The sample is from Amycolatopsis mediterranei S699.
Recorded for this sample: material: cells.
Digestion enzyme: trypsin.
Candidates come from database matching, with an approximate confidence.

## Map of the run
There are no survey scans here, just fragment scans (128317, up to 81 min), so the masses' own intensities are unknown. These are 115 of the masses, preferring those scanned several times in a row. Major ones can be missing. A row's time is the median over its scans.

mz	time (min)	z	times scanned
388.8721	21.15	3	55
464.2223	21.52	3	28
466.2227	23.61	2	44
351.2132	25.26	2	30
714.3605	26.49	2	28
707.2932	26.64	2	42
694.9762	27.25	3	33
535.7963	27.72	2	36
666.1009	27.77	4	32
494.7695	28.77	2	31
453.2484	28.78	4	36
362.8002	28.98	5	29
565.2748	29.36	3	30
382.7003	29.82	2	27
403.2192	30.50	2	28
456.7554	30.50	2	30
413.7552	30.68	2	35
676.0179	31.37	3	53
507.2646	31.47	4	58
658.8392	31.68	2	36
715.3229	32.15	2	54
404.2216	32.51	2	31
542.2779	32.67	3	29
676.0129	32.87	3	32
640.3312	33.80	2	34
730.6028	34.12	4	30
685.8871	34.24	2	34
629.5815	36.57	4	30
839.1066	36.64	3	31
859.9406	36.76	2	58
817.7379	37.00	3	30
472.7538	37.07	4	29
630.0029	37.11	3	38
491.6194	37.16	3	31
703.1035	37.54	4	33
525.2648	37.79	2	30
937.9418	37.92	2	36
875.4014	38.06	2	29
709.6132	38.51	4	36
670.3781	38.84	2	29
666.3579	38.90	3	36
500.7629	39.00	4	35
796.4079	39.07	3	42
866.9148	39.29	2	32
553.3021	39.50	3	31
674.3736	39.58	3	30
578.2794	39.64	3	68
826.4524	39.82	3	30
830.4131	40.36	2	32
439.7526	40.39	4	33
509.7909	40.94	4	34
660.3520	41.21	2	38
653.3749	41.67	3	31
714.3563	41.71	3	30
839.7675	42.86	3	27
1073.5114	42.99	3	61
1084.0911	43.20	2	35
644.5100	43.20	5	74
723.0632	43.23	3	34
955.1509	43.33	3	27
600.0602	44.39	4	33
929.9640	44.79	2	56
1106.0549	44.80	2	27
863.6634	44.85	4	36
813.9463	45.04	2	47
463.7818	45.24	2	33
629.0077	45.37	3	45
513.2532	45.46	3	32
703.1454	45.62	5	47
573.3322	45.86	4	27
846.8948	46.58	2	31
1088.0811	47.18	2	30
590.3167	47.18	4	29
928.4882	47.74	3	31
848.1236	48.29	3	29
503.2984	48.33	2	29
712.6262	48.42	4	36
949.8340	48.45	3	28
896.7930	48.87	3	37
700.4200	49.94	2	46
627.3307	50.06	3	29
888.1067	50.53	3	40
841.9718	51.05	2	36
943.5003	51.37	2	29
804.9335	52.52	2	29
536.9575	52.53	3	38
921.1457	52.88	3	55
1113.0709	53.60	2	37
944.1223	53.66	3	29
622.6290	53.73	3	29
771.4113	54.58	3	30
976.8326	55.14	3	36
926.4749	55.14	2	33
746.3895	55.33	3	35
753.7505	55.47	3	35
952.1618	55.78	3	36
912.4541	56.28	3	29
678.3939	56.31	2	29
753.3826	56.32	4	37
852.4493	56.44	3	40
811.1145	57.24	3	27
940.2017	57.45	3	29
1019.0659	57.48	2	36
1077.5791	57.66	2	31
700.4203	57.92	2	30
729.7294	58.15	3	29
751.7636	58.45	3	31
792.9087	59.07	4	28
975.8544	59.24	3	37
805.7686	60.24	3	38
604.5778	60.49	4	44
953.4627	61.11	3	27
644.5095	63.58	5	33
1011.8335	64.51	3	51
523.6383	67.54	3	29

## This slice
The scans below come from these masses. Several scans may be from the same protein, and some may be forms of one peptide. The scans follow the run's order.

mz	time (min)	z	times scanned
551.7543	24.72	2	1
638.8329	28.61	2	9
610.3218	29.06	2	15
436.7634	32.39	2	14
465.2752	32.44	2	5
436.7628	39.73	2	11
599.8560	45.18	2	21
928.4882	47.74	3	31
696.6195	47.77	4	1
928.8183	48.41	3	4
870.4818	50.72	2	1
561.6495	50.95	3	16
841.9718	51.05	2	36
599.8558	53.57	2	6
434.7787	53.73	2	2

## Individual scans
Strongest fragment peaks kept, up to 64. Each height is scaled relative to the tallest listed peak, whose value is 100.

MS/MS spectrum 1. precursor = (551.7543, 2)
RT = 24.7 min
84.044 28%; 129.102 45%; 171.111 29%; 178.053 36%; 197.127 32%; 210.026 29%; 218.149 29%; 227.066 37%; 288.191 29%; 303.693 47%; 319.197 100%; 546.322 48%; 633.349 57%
Likeliest peptide: [-17.0265]-QDENSGAVTAK
Match confidence: 99%
Alternatives: none
From: Secreted protein (RAM_03835, A0A9R0NRF1)
Labelled peaks: a_1 (84.044); y_1-H2O (129.102); internal AV (171.111); y_2 (218.149); b_2 (227.066); y_3 (319.197); y_6 (546.322); y_7 (633.349)

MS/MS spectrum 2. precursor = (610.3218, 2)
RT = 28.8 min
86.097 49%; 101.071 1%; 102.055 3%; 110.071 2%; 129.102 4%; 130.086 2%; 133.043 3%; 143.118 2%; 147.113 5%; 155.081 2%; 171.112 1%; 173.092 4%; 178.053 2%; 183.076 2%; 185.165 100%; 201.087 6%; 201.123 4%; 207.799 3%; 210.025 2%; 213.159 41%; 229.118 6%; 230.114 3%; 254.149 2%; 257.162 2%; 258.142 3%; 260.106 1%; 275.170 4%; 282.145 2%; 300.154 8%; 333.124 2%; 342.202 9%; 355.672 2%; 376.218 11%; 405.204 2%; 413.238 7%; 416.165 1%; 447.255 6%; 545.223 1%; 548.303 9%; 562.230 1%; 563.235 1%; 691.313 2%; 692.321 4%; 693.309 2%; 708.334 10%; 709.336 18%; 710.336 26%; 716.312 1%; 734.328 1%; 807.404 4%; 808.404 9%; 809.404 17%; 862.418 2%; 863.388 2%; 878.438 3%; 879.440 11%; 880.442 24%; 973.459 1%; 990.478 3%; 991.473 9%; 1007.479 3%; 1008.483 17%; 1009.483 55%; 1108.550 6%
Likeliest peptide: LVEAVC[+57.0215]TATQK
Match confidence: 99%
Alternatives: none
From: Secreted protein (RAM_03835, A0A9R0NRF1)
Labelled peaks: imm. L/I (86.097); imm. Q (101.071); imm. E (102.055); y_1-H2O (129.102); y_1-NH3 (130.086); imm. C(cam) (133.043); internal AV-CO (143.118); y_1 (147.113); internal TA-H2O (155.081); internal AV (171.112); internal TA (173.092); internal EA-H2O (183.076); a_2 (185.165); internal EA (201.087); internal VE-CO (201.123); b_2 (213.159); internal VE (229.118); internal TQ (230.114); y_2-H2O (257.162); y_2-NH3 (258.142); internal VC[+57.0215] (260.106); y_2 (275.170); internal VEA-H2O (282.145); internal VEA (300.154); internal C[+57.0215]TA (333.124); b_3 (342.202); y_3 (376.218); b_4 (413.238); y_4 (447.255); y_5 (548.303); y_6-NH3 (691.313); y_6 (708.334); y_7 (807.404); y_8 (878.438); y_9 (1007.479)

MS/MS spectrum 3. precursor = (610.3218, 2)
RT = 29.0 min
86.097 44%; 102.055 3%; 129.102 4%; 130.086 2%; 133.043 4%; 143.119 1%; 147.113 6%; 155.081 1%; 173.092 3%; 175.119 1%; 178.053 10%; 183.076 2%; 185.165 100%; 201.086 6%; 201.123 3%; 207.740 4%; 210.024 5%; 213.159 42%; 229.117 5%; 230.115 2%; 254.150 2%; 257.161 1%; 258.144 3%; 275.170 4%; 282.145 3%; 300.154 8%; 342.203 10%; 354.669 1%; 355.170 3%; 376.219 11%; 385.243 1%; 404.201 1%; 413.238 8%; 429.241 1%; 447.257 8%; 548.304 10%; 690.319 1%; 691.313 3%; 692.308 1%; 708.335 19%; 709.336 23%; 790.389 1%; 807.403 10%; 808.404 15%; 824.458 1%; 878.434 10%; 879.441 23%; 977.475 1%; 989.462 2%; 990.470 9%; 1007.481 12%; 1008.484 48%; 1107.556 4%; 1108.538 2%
Same precursor as scan 2 and at about the same time. Shared peaks include scan 2's y_2, y_3, y_4, y_5, y_6, y_7, y_8 and y_9.
Likeliest peptide: LVEAVC[+57.0215]TATQK
Match confidence: 99%
Alternatives: none
From: Secreted protein (RAM_03835, A0A9R0NRF1)
Labelled peaks: imm. L/I (86.097); imm. E (102.055); y_1-H2O (129.102); y_1-NH3 (130.086); imm. C(cam) (133.043); y_1 (147.113); internal TA-H2O (155.081); internal TA (173.092); internal EA-H2O (183.076); a_2 (185.165); internal EA (201.086); internal VE-CO (201.123); b_2 (213.159); internal VE (229.117); internal TQ (230.115); y_2-H2O (257.161); y_2-NH3 (258.144); y_2 (275.170); internal VEA-H2O (282.145); internal VEA (300.154); b_3 (342.203); y_6++ (354.669); y_3 (376.219); a_4 (385.243); y_7++ (404.201); b_4 (413.238); y_4-H2O (429.241); y_4 (447.257); y_5 (548.304); y_6-H2O (690.319); y_6-NH3 (691.313); y_6 (708.335); y_7 (807.403); y_8 (878.434); y_9-H2O (989.462); y_9 (1007.481)

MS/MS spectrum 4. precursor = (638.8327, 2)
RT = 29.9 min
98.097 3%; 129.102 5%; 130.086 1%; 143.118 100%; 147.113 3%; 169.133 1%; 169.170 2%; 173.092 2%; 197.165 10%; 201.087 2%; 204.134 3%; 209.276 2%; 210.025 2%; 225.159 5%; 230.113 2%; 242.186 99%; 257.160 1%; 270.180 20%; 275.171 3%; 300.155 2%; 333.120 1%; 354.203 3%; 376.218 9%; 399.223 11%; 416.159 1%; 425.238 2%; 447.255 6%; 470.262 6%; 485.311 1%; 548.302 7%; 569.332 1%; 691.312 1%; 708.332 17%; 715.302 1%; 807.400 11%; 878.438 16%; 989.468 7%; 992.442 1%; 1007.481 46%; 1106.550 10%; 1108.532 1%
Relative to scan 2, the neutral mass is about 57.02 Da heavier. The peaks in common include that scan's y_2, y_3, y_4, y_5, y_6, y_7, y_8 and y_9. Shifted by that mass: scan 2's b_2 to 270.180, b_3 to 399.223, b_4 to 470.262.
Likeliest peptide: [+57.0215]-LVEAVC[+57.0215]TATQK
Match confidence: 80%
Alternatives: none
From: Secreted protein (RAM_03835, A0A9R0NRF1), if the peptide is right
Labelled peaks: y_1-H2O (129.102); y_1-NH3 (130.086); a_1 (143.118); y_1 (147.113); internal TA (173.092); internal EA (201.087); internal TQ (230.113); a_2 (242.186); y_2-H2O (257.160); b_2 (270.180); y_2 (275.171); internal VEA (300.155); internal C[+57.0215]TA (333.120); y_3 (376.218); b_3 (399.223); y_4 (447.255); b_4 (470.262); y_5 (548.302); b_5 (569.332); y_6-NH3 (691.312); y_6 (708.332); y_7 (807.400); y_8 (878.438); y_9-H2O (989.468); y_9 (1007.481); y_10 (1106.550)

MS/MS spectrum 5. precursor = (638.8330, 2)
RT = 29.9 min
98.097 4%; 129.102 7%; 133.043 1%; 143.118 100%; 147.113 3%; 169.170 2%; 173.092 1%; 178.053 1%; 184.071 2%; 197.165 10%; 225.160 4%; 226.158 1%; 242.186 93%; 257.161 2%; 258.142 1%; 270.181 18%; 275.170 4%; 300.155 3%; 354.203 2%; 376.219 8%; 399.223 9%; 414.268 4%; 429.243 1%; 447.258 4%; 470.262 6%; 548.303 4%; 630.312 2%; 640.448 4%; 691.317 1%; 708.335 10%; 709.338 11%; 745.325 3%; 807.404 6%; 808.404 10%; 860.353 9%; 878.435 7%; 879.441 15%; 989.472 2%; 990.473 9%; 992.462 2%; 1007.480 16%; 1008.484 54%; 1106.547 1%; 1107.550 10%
Against scan 2, this peptide measures about 57.02 Da heavier. The peaks in common include that scan's y_2, y_3, y_4, y_5, y_6, y_7, y_8 and y_9. Moved by the same mass: scan 2's b_2 to 270.181, b_3 to 399.223, b_4 to 470.262.
Likeliest peptide: [+57.0215]-LVEAVC[+57.0215]TATQK
Match confidence: 85%
Alternatives: none
From: Secreted protein (RAM_03835, A0A9R0NRF1)
Labelled peaks: y_1-H2O (129.102); imm. C(cam) (133.043); a_1 (143.118); y_1 (147.113); internal TA (173.092); a_2 (242.186); y_2-H2O (257.161); y_2-NH3 (258.142); b_2 (270.181); y_2 (275.170); internal VEA (300.155); y_3 (376.219); b_3 (399.223); y_4-H2O (429.243); y_4 (447.258); b_4 (470.262); y_5 (548.303); precursor-NH3++ (630.312); y_6 (708.335); y_7 (807.404); y_8 (878.435); y_9-H2O (989.472); y_9 (1007.480); y_10 (1106.547)

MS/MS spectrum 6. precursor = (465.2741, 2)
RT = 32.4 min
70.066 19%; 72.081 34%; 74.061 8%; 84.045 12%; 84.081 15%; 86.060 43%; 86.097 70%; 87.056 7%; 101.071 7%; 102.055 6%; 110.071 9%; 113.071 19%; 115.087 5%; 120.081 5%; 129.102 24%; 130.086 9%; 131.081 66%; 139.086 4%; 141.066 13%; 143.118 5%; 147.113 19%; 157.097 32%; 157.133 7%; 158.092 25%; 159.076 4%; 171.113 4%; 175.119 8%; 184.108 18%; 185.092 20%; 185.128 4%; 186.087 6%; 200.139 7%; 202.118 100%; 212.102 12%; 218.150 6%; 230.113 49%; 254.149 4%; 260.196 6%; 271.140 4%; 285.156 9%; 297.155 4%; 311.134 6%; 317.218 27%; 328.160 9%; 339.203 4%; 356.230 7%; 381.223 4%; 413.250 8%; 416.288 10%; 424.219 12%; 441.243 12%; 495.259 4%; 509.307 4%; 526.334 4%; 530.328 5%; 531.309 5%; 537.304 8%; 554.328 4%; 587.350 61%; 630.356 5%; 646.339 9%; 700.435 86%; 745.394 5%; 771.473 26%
Likeliest peptide: [+57.0215]-TALGNVGIK
Match confidence: 85%
Alternatives: none
From: Secreted protein (RAM_03835, A0A9R0NRF1)
Labelled peaks: imm. V (72.081); imm. T (74.061); imm. K-NH3 (84.081); imm. L/I (86.097); imm. N (87.056); y_1-H2O (129.102); y_1-NH3 (130.086); a_1 (131.081); internal LG-CO (143.118); y_1 (147.113); internal VG (157.097); internal AL-CO (157.133); b_1 (159.076); internal LG (171.113); internal AL (185.128); a_2 (202.118); b_2-H2O (212.102); b_2 (230.113); y_2 (260.196); internal GNV (271.140); internal LGN (285.156); y_3 (317.218); internal GNVG (328.160); y_4 (416.288); y_5 (530.328); y_6 (587.350); y_7 (700.435); y_8 (771.473)

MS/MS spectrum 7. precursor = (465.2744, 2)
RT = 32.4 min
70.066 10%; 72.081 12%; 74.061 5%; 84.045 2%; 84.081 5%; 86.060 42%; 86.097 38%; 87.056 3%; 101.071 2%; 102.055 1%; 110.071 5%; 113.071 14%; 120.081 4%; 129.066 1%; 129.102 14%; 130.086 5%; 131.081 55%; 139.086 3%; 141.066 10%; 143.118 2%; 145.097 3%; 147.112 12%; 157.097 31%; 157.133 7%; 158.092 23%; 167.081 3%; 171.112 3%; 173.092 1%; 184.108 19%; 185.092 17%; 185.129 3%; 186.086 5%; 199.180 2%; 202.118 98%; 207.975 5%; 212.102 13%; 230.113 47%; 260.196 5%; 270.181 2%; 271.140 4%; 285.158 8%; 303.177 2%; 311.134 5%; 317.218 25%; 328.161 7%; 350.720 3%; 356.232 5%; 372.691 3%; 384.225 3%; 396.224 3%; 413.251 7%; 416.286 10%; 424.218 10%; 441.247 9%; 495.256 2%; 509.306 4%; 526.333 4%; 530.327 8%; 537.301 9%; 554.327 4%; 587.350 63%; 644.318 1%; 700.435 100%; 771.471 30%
The same precursor as scan 6 and at about the same time. Shared peaks include that scan's y_1, y_2, y_3, y_4, y_5, y_6, y_7 and y_8.
Likeliest peptide: [+57.0215]-TALGNVGIK
Match confidence: 85%
Alternatives: none
From: Secreted protein (RAM_03835, A0A9R0NRF1)
Labelled peaks: imm. V (72.081); imm. T (74.061); imm. K-NH3 (84.081); imm. L/I (86.097); imm. N (87.056); y_1-H2O (129.102); y_1-NH3 (130.086); a_1 (131.081); internal LG-CO (143.118); y_1 (147.112); internal VG (157.097); internal AL-CO (157.133); internal LG (171.112); internal AL (185.129); a_2 (202.118); b_2-H2O (212.102); b_2 (230.113); y_2 (260.196); internal VGI (270.181); internal GNV (271.140); internal LGN (285.158); y_3 (317.218); internal GNVG (328.161); y_7++ (350.720); internal LGNV (384.225); y_4 (416.286); y_5 (530.327); y_6 (587.350); y_7 (700.435); y_8 (771.471)

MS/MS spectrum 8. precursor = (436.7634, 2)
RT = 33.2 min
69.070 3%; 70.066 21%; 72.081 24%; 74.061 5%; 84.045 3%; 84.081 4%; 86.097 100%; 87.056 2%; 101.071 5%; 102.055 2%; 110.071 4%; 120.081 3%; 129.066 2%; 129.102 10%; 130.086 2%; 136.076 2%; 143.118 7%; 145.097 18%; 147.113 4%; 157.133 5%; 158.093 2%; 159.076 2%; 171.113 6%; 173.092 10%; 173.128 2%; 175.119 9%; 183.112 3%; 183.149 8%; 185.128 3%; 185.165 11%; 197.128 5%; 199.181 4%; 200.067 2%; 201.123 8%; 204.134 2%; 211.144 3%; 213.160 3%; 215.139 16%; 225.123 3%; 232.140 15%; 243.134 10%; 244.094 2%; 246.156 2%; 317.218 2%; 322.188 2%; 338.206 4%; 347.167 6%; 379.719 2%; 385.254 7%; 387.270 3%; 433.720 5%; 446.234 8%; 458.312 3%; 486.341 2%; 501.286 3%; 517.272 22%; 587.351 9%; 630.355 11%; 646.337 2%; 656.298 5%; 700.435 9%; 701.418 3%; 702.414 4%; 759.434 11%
Against scan 6, this peptide measures about 57.02 Da lighter. Recurring here: scan 6's y_1, y_3, y_6 and y_7. Shifted by that mass: scan 6's b_2 to 173.092.
Likeliest peptide: TALGNVGIK
Match confidence: 95%
Alternatives: none
From: Secreted protein (RAM_03835, A0A9R0NRF1)
Labelled peaks: imm. V (72.081); a_1 (74.061); imm. K-NH3 (84.081); imm. L/I (86.097); imm. N (87.056); y_1-H2O (129.102); y_1-NH3 (130.086); a_2 (145.097); y_1 (147.113); b_2 (173.092); y_3 (317.218); y_6 (587.351); y_7 (700.435)
Likely also present: ELIAVDGR (2+), giving y_1 (175.119); y_2 (232.140); b_2 (243.134); y_3 (347.167); y_4 (446.234); y_5 (517.272); y_6 (630.355)

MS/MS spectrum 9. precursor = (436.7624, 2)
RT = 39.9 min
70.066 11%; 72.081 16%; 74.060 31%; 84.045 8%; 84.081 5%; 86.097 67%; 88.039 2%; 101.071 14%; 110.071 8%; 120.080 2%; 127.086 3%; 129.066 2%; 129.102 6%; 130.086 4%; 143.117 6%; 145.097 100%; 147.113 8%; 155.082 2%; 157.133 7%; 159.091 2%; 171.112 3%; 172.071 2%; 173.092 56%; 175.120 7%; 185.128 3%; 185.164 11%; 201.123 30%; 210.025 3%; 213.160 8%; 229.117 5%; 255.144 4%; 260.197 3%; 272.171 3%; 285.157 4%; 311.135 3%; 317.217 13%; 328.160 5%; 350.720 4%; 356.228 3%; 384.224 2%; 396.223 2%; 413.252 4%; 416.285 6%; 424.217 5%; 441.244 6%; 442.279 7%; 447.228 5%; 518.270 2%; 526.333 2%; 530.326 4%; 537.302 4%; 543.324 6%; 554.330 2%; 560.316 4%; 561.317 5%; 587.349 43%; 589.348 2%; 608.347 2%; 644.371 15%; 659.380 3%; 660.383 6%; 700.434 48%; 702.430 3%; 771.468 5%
The same precursor as scan 8, but 7 min later. The peaks in common include scan 8's b_2, y_1, y_3, y_6 and y_7.
Likeliest peptide: TALGNVGIK
Match confidence: 99%
Alternatives: none
From: Secreted protein (RAM_03835, A0A9R0NRF1)
Labelled peaks: imm. V (72.081); a_1 (74.060); imm. K-NH3 (84.081); imm. L/I (86.097); y_1-H2O (129.102); y_1-NH3 (130.086); internal LG-CO (143.117); a_2 (145.097); y_1 (147.113); b_2-H2O (155.082); internal AL-CO (157.133); internal LG (171.112); internal GN (172.071); b_2 (173.092); internal AL (185.128); y_2 (260.197); internal LGN (285.157); y_3 (317.217); internal GNVG (328.160); y_7++ (350.720); internal LGNV (384.224); y_4 (416.285); y_5 (530.326); y_6 (587.349); y_7 (700.434); y_8 (771.468)

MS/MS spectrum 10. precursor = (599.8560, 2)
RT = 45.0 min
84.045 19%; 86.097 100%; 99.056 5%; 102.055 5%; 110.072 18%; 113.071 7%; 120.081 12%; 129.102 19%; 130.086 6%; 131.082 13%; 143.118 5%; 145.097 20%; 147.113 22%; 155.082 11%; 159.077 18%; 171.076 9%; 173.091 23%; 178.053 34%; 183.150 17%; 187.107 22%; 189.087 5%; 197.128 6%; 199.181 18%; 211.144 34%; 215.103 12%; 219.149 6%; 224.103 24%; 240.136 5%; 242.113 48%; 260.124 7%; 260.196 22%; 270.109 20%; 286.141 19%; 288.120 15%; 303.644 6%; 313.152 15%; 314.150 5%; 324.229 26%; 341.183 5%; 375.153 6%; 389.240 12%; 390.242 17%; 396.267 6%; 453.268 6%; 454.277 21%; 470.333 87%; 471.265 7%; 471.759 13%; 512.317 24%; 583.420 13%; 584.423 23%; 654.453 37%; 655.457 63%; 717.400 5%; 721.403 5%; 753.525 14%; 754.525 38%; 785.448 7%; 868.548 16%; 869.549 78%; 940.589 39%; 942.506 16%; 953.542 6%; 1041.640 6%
Likeliest peptide: ASTADVALPLLK
Match confidence: 99%
Alternatives: none
From: Secreted protein (RAM_03835, A0A9R0NRF1)
Labelled peaks: imm. L/I (86.097); y_1-H2O (129.102); y_1-NH3 (130.086); a_2 (131.082); y_1 (147.113); b_2 (159.077); b_3-H2O (242.113); b_3 (260.124); y_2 (260.196); internal TAD-H2O (270.109); internal ADV (286.141); internal TAD (288.120); b_4-H2O (313.152); internal LPL (324.229); internal STAD (375.153); y_4 (470.333); y_5 (583.420); y_6 (654.453); y_7 (753.525); y_8 (868.548)

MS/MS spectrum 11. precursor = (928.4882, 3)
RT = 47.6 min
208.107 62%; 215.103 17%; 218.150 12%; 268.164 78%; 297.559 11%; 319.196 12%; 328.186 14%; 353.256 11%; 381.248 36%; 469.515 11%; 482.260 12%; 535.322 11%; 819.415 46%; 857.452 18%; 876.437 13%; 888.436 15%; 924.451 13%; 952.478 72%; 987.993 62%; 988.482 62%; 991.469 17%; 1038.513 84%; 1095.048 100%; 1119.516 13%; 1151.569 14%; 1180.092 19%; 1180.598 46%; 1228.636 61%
Likeliest peptide: VDLPGILTAGAINTEAKQDENSGAVTAK
Match confidence: 99%
Alternatives: none
From: Secreted protein (RAM_03835, A0A9R0NRF1)
Labelled peaks: b_2 (215.103); y_2 (218.150); internal LPG (268.164); y_3 (319.196); b_3 (328.186); internal LPGI (381.248); b_5 (482.260); y_9 (876.437); y_17++ (888.436); y_19++ (952.478); y_20++ (987.993); y_10 (991.469); y_21++ (1038.513); y_22++ (1095.048); y_11 (1119.516); y_24++ (1180.092); y_24++ 13C (1180.598); y_25++ (1228.636)

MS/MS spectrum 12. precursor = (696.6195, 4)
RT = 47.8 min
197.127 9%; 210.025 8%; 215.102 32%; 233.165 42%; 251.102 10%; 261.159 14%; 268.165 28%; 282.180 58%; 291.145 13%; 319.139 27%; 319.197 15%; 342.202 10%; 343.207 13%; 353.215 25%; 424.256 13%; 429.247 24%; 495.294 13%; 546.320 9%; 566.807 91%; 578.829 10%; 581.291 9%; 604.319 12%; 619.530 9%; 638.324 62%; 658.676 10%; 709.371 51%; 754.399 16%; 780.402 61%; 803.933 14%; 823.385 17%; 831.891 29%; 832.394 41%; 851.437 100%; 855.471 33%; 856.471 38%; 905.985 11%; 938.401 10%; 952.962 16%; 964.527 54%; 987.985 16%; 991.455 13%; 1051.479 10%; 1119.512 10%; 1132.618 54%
Same neutral mass as scan 11, in a different charge state and at about the same time. The peaks in common include that scan's b_2, y_3, y_10, y_11 and y_20++.
Likeliest peptide: VDLPGILTAGAINTEAKQDENSGAVTAK
Match confidence: 90%
Alternatives: none
From: Secreted protein (RAM_03835, A0A9R0NRF1)
Labelled peaks: b_2 (215.102); y_3 (319.197); y_6 (546.320); y_16-NH3++ (823.385); y_16++ (831.891); y_16++ 13C (832.394); y_20++ (987.985); y_10 (991.455); y_11 (1119.512)

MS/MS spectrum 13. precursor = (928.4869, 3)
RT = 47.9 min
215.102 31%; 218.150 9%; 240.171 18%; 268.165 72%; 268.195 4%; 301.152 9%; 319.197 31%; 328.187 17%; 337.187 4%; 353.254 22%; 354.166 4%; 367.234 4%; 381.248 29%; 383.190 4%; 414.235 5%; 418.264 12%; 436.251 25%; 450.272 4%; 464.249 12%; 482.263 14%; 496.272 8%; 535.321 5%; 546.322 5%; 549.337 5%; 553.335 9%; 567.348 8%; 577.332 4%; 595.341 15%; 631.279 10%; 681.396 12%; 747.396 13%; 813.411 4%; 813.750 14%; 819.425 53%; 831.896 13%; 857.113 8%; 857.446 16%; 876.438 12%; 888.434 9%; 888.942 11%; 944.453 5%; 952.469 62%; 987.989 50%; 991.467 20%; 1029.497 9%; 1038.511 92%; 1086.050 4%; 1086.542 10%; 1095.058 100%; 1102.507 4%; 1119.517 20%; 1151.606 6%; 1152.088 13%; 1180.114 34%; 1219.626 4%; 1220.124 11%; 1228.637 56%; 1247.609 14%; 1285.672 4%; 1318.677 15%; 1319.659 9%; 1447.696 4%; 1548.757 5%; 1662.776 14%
Same precursor as scan 11 and at about the same time. Shared peaks include scan 11's y_11, y_17++, y_19++, y_20++, y_21++, y_22++, y_24++ and y_25++.
Likeliest peptide: VDLPGILTAGAINTEAKQDENSGAVTAK
Match confidence: 99%
Alternatives: none
From: Secreted protein (RAM_03835, A0A9R0NRF1)
Labelled peaks: b_2 (215.102); y_2 (218.150); internal LPG (268.165); internal TAGA (301.152); y_3 (319.197); b_3 (328.187); internal LPGI (381.248); internal DLPG (383.190); y_4 (418.264); b_5-H2O (464.249); b_5 (482.263); y_6 (546.322); internal PGILTA (553.335); a_6 (567.348); b_6-H2O (577.332); b_6 (595.341); y_8 (747.396); y_25+++ (819.425); y_16++ (831.896); y_26+++ (857.113); y_26+++ 13C (857.446); y_9 (876.438); y_17++ (888.434); y_17++ 13C (888.942); y_19++ (952.469); y_20++ (987.989); y_10 (991.467); y_21-H2O++ (1029.497); y_21++ (1038.511); y_22-H2O++ (1086.050); y_22-NH3++ (1086.542); y_22++ (1095.058); y_11-NH3 (1102.507); y_11 (1119.517); y_23++ (1151.606); y_24++ (1180.114); y_25-H2O++ (1219.626); y_25-NH3++ (1220.124); y_25++ (1228.637); y_12 (1247.609); y_13 (1318.677); y_14 (1447.696); y_15 (1548.757); y_16 (1662.776)

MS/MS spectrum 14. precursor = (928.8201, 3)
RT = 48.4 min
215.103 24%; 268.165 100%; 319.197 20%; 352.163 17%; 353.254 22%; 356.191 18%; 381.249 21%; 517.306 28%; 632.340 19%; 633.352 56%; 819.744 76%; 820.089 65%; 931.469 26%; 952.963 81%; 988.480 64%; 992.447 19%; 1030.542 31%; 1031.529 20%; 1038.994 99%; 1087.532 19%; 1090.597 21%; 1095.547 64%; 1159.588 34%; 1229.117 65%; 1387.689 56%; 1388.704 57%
Against scan 12, the neutral mass is about 0.99 Da heavier. Shared peaks include that scan's b_2 and y_3. Moved by the same mass, divided by the ion's charge: that scan's y_10 to 992.447, y_20++ to 988.480.
Likeliest peptide: VDLPGILTAGAINTEAKQDEN[+0.9840]SGAVTAK
Match confidence: 80%
Alternatives: none
From: Secreted protein (RAM_03835, A0A9R0NRF1), if the peptide is right
Labelled peaks: b_2 (215.103); internal LPG (268.165); y_3 (319.197); internal GAIN (356.191); internal LPGI (381.249); y_7 (633.352); y_19++ (952.963); y_20++ (988.480); y_10 (992.447); y_21++ (1038.994); y_22++ (1095.547); y_25++ (1229.117)

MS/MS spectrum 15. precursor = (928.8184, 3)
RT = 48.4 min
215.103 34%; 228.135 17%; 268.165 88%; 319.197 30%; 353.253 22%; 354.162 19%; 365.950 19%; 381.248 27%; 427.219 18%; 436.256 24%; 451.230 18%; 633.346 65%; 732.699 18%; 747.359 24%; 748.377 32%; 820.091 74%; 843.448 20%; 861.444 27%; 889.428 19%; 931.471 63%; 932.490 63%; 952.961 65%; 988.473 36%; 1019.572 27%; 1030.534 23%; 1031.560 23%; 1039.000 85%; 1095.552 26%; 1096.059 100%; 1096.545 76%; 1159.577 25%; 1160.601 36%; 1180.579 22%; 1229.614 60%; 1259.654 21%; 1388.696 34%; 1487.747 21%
Relative to scan 12, this peptide measures about 0.98 Da heavier. Recurring here: that scan's b_2 and y_3. Shifted by that mass, divided by the ion's charge: scan 12's y_20++ to 988.473.
Likeliest peptide: VDLPGILTAGAINTEAKQDEN[+0.9840]SGAVTAK
Match confidence: 85%
Alternatives: none
From: Secreted protein (RAM_03835, A0A9R0NRF1)
Labelled peaks: b_2 (215.103); internal GAV (228.135); internal LPG (268.165); y_3 (319.197); internal LPGI (381.248); y_7 (633.346); y_8 (748.377); y_19++ (952.961); y_20++ (988.473); y_21++ (1039.000); y_22++ (1095.552); y_24++ (1180.579)

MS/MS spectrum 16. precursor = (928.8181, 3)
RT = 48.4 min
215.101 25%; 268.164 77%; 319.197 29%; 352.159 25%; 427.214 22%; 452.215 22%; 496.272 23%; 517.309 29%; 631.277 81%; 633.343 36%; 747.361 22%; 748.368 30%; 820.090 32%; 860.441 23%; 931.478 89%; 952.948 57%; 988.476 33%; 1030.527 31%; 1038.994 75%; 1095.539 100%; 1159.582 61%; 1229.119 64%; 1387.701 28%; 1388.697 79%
Same precursor as scan 15 and at about the same time. Shared peaks include scan 15's b_2, y_3, y_19++, y_20++, y_21++ and y_22++.
Likeliest peptide: VDLPGILTAGAINTEAKQDEN[+0.9840]SGAVTAK
Match confidence: 80%
Alternatives: VDLPGILTAGAIN[+0.9840]TEAKQDENSGAVTAK [5%]
Too few site-determining ions to place the modification firmly.
From: Secreted protein (RAM_03835, A0A9R0NRF1)
Labelled peaks (top candidate): b_2 (215.101); internal LPG (268.164); y_3 (319.197); y_19++ (952.948); y_20++ (988.476); y_21++ (1038.994); y_22++ (1095.539); y_25++ (1229.119)

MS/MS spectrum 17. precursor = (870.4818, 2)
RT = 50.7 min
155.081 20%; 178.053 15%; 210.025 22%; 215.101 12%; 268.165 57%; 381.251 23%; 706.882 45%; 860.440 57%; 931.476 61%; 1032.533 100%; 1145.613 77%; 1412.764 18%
Likeliest peptide: VDLPGILTAGAINTE[+57.0215]AK
Match confidence: 35%
Alternatives: none
From: Secreted protein (RAM_03835, A0A9R0NRF1), if the peptide is right
Labelled peaks: internal PG (155.081); b_2 (215.101); internal LPG (268.165); y_14++ (706.882); y_8 (860.440); y_9 (931.476); y_10 (1032.533); y_11 (1145.613); y_14 (1412.764)

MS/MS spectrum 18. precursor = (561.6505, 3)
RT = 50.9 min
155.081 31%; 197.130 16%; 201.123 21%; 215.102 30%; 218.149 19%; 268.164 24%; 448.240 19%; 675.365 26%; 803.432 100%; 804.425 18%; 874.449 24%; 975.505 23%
Compared with scan 13, this peptide measures about 1100.51 Da lighter. Shared peaks include that scan's b_2 and y_2. Shifted by that mass: that scan's y_15 to 448.240 (y_4 here).
Likeliest peptide: VDLPGILTAGAINTEAK
Match confidence: 90%
Alternatives: none
From: Secreted protein (RAM_03835, A0A9R0NRF1)
Labelled peaks: internal PG (155.081); y_2-NH3 (201.123); b_2 (215.102); y_2 (218.149); internal LPG (268.164); y_4 (448.240); y_6 (675.365); y_8 (803.432); y_9 (874.449); y_10 (975.505)

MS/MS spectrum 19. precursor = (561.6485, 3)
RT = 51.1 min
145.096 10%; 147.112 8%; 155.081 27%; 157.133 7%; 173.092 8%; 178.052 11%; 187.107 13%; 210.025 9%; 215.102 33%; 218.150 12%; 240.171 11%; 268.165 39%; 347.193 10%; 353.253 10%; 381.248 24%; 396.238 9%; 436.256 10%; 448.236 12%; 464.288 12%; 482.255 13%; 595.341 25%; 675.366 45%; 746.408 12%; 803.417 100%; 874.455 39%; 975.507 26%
Same precursor as scan 18 and at about the same time. Shared peaks include scan 18's b_2, y_2, y_4, y_6, y_8, y_9 and y_10.
Likeliest peptide: VDLPGILTAGAINTEAK
Match confidence: 99%
Alternatives: none
From: Secreted protein (RAM_03835, A0A9R0NRF1)
Labelled peaks: internal TA-CO (145.096); y_1 (147.112); internal PG (155.081); internal TA (173.092); a_2 (187.107); b_2 (215.102); y_2 (218.150); internal LPG (268.165); y_3 (347.193); internal LPGI (381.248); y_4 (448.236); b_5 (482.255); b_6 (595.341); y_6 (675.366); y_7 (746.408); y_8 (803.417); y_9 (874.455); y_10 (975.507)

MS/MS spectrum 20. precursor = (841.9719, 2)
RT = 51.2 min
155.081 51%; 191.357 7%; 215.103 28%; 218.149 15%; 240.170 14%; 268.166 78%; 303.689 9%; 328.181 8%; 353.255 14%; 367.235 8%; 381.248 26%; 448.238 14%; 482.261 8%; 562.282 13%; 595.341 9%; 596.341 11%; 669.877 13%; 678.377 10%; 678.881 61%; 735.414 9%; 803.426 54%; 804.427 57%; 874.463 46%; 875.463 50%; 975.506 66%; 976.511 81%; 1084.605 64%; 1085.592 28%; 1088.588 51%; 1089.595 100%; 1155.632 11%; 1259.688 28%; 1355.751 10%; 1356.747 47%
The same neutral mass as scan 18, at another charge and at about the same time. Recurring here: that scan's b_2, y_2, y_4, y_8, y_9 and y_10.
Likeliest peptide: VDLPGILTAGAINTEAK
Match confidence: 99%
Alternatives: none
From: Secreted protein (RAM_03835, A0A9R0NRF1)
Labelled peaks: b_2 (215.103); y_2 (218.149); internal LPG (268.166); b_3 (328.181); internal LPGI (381.248); y_4 (448.238); b_5 (482.261); y_5 (562.282); b_6 (595.341); y_14++ (678.377); y_8 (803.426); y_9 (874.463); y_9 13C (875.463); y_10 (975.506); y_10 13C (976.511); y_11 (1088.588); y_14 (1355.751)

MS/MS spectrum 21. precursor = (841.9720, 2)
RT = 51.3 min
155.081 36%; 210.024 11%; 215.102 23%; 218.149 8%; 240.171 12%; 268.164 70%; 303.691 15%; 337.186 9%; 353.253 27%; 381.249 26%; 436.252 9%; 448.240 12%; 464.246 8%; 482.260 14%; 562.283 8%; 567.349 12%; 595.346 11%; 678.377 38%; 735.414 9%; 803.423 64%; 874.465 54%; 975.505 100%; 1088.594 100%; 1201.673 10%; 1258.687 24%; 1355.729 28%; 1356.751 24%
Same precursor as scan 20 and at about the same time. Recurring here: that scan's y_4, y_5, y_8, y_9, y_10, y_11, y_14 and y_14++.
Likeliest peptide: VDLPGILTAGAINTEAK
Match confidence: 99%
Alternatives: none
From: Secreted protein (RAM_03835, A0A9R0NRF1)
Labelled peaks: internal PG (155.081); b_2 (215.102); y_2 (218.149); internal LPG (268.164); internal LPGI (381.249); y_4 (448.240); b_5-H2O (464.246); b_5 (482.260); y_5 (562.283); a_6 (567.349); b_6 (595.346); y_14++ (678.377); y_8 (803.423); y_9 (874.465); y_10 (975.505); y_11 (1088.594); y_12 (1201.673); y_13 (1258.687); y_14 (1355.729)

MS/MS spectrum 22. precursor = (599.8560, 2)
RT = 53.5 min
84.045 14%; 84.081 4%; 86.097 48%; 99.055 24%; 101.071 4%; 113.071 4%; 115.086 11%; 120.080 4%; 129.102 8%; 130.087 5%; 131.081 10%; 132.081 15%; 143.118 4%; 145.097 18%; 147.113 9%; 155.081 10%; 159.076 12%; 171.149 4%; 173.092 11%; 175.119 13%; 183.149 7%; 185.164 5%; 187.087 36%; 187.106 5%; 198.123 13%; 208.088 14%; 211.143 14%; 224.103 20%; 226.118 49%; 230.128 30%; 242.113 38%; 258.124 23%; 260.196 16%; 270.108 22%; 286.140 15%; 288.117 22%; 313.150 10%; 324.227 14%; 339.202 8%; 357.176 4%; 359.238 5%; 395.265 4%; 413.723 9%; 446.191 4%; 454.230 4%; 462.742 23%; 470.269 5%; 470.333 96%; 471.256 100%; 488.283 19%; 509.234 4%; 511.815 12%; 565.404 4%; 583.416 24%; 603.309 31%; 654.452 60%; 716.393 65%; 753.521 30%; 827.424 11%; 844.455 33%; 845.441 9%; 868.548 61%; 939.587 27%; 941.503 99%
Same precursor as scan 10, but 9 min later. The peaks in common include scan 10's b_2, y_1, y_2, y_4, y_5, y_6, y_7 and y_8.
Likeliest peptide: ASTADVALPLLK
Match confidence: 99%
Alternatives: none
From: Secreted protein (RAM_03835, A0A9R0NRF1)
Labelled peaks: imm. K-NH3 (84.081); imm. L/I (86.097); y_1-H2O (129.102); y_1-NH3 (130.087); a_2 (131.081); y_1 (147.113); b_2 (159.076); b_3-H2O (242.113); y_2 (260.196); internal TAD-H2O (270.108); internal ADV (286.140); internal TAD (288.117); b_4-H2O (313.150); internal LPL (324.227); internal ADVA (357.176); internal ALPL (395.265); b_5 (446.191); y_4 (470.333); y_10-H2O++ (511.815); y_5 (583.416); y_6 (654.452); y_7 (753.521); y_8 (868.548); y_9 (939.587)
Likely also present: AWPQIDELAR (2+), giving y_1 (175.119); b_2 (258.124); y_3 (359.238); y_4 (488.283); y_5 (603.309); y_6 (716.393); y_7 (844.455); y_8 (941.503)

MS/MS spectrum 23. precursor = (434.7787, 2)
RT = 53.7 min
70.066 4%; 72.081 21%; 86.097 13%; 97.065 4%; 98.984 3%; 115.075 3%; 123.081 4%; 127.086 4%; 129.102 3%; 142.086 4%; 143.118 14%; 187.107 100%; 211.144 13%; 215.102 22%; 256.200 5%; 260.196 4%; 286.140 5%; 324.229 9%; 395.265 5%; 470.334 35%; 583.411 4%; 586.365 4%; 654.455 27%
Against scan 10, the neutral mass is about 330.15 Da lighter. Recurring here: that scan's y_2, y_4, y_5 and y_6.
Likeliest peptide: DVALPLLK
Match confidence: 98%
Alternatives: none
From: Secreted protein (RAM_03835, A0A9R0NRF1)
Labelled peaks: imm. P (70.066); imm. V (72.081); imm. L/I (86.097); y_1-H2O (129.102); a_2 (187.107); internal LP (211.144); b_2 (215.102); y_2 (260.196); b_3 (286.140); internal LPL (324.229); internal ALPL (395.265); y_4 (470.334); y_5 (583.411); y_6 (654.455)

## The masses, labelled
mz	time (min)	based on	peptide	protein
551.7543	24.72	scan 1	[-17.0265]-QDENSGAVTAK	Secreted protein (A0A9R0NRF1)
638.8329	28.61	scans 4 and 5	[+57.0215]-LVEAVC[+57.0215]TATQK	Secreted protein (A0A9R0NRF1)
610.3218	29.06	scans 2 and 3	LVEAVC[+57.0215]TATQK	Secreted protein (A0A9R0NRF1)
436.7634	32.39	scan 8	TALGNVGIK	Secreted protein (A0A9R0NRF1)
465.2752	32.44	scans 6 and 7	[+57.0215]-TALGNVGIK	Secreted protein (A0A9R0NRF1)
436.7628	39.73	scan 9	TALGNVGIK	Secreted protein (A0A9R0NRF1)
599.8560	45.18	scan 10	ASTADVALPLLK	Secreted protein (A0A9R0NRF1)
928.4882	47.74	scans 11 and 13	VDLPGILTAGAINTEAKQDENSGAVTAK	Secreted protein (A0A9R0NRF1)
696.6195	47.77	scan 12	VDLPGILTAGAINTEAKQDENSGAVTAK	Secreted protein (A0A9R0NRF1)
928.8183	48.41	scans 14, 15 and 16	VDLPGILTAGAINTEAKQDEN[+0.9840]SGAVTAK	Secreted protein (A0A9R0NRF1)
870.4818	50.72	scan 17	VDLPGILTAGAINTE[+57.0215]AK (only a guess)	Secreted protein (A0A9R0NRF1), if the peptide is right
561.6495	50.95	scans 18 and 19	VDLPGILTAGAINTEAK	Secreted protein (A0A9R0NRF1)
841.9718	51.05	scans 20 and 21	VDLPGILTAGAINTEAK	Secreted protein (A0A9R0NRF1)
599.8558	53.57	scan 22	ASTADVALPLLK	Secreted protein (A0A9R0NRF1)
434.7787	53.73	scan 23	DVALPLLK	Secreted protein (A0A9R0NRF1)

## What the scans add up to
- Scans 1, 2, 3, 5, 6, 7, 8, 9, 10, 11, 12, 13, 15, 16, 18, 19, 20, 21, 22 and 23: 7 peptides of Secreted protein (RAM_03835, A0A9R0NRF1). These scans cover residues 72-131 of its 255 residues. Scans 4, 14 and 17 may belong here too.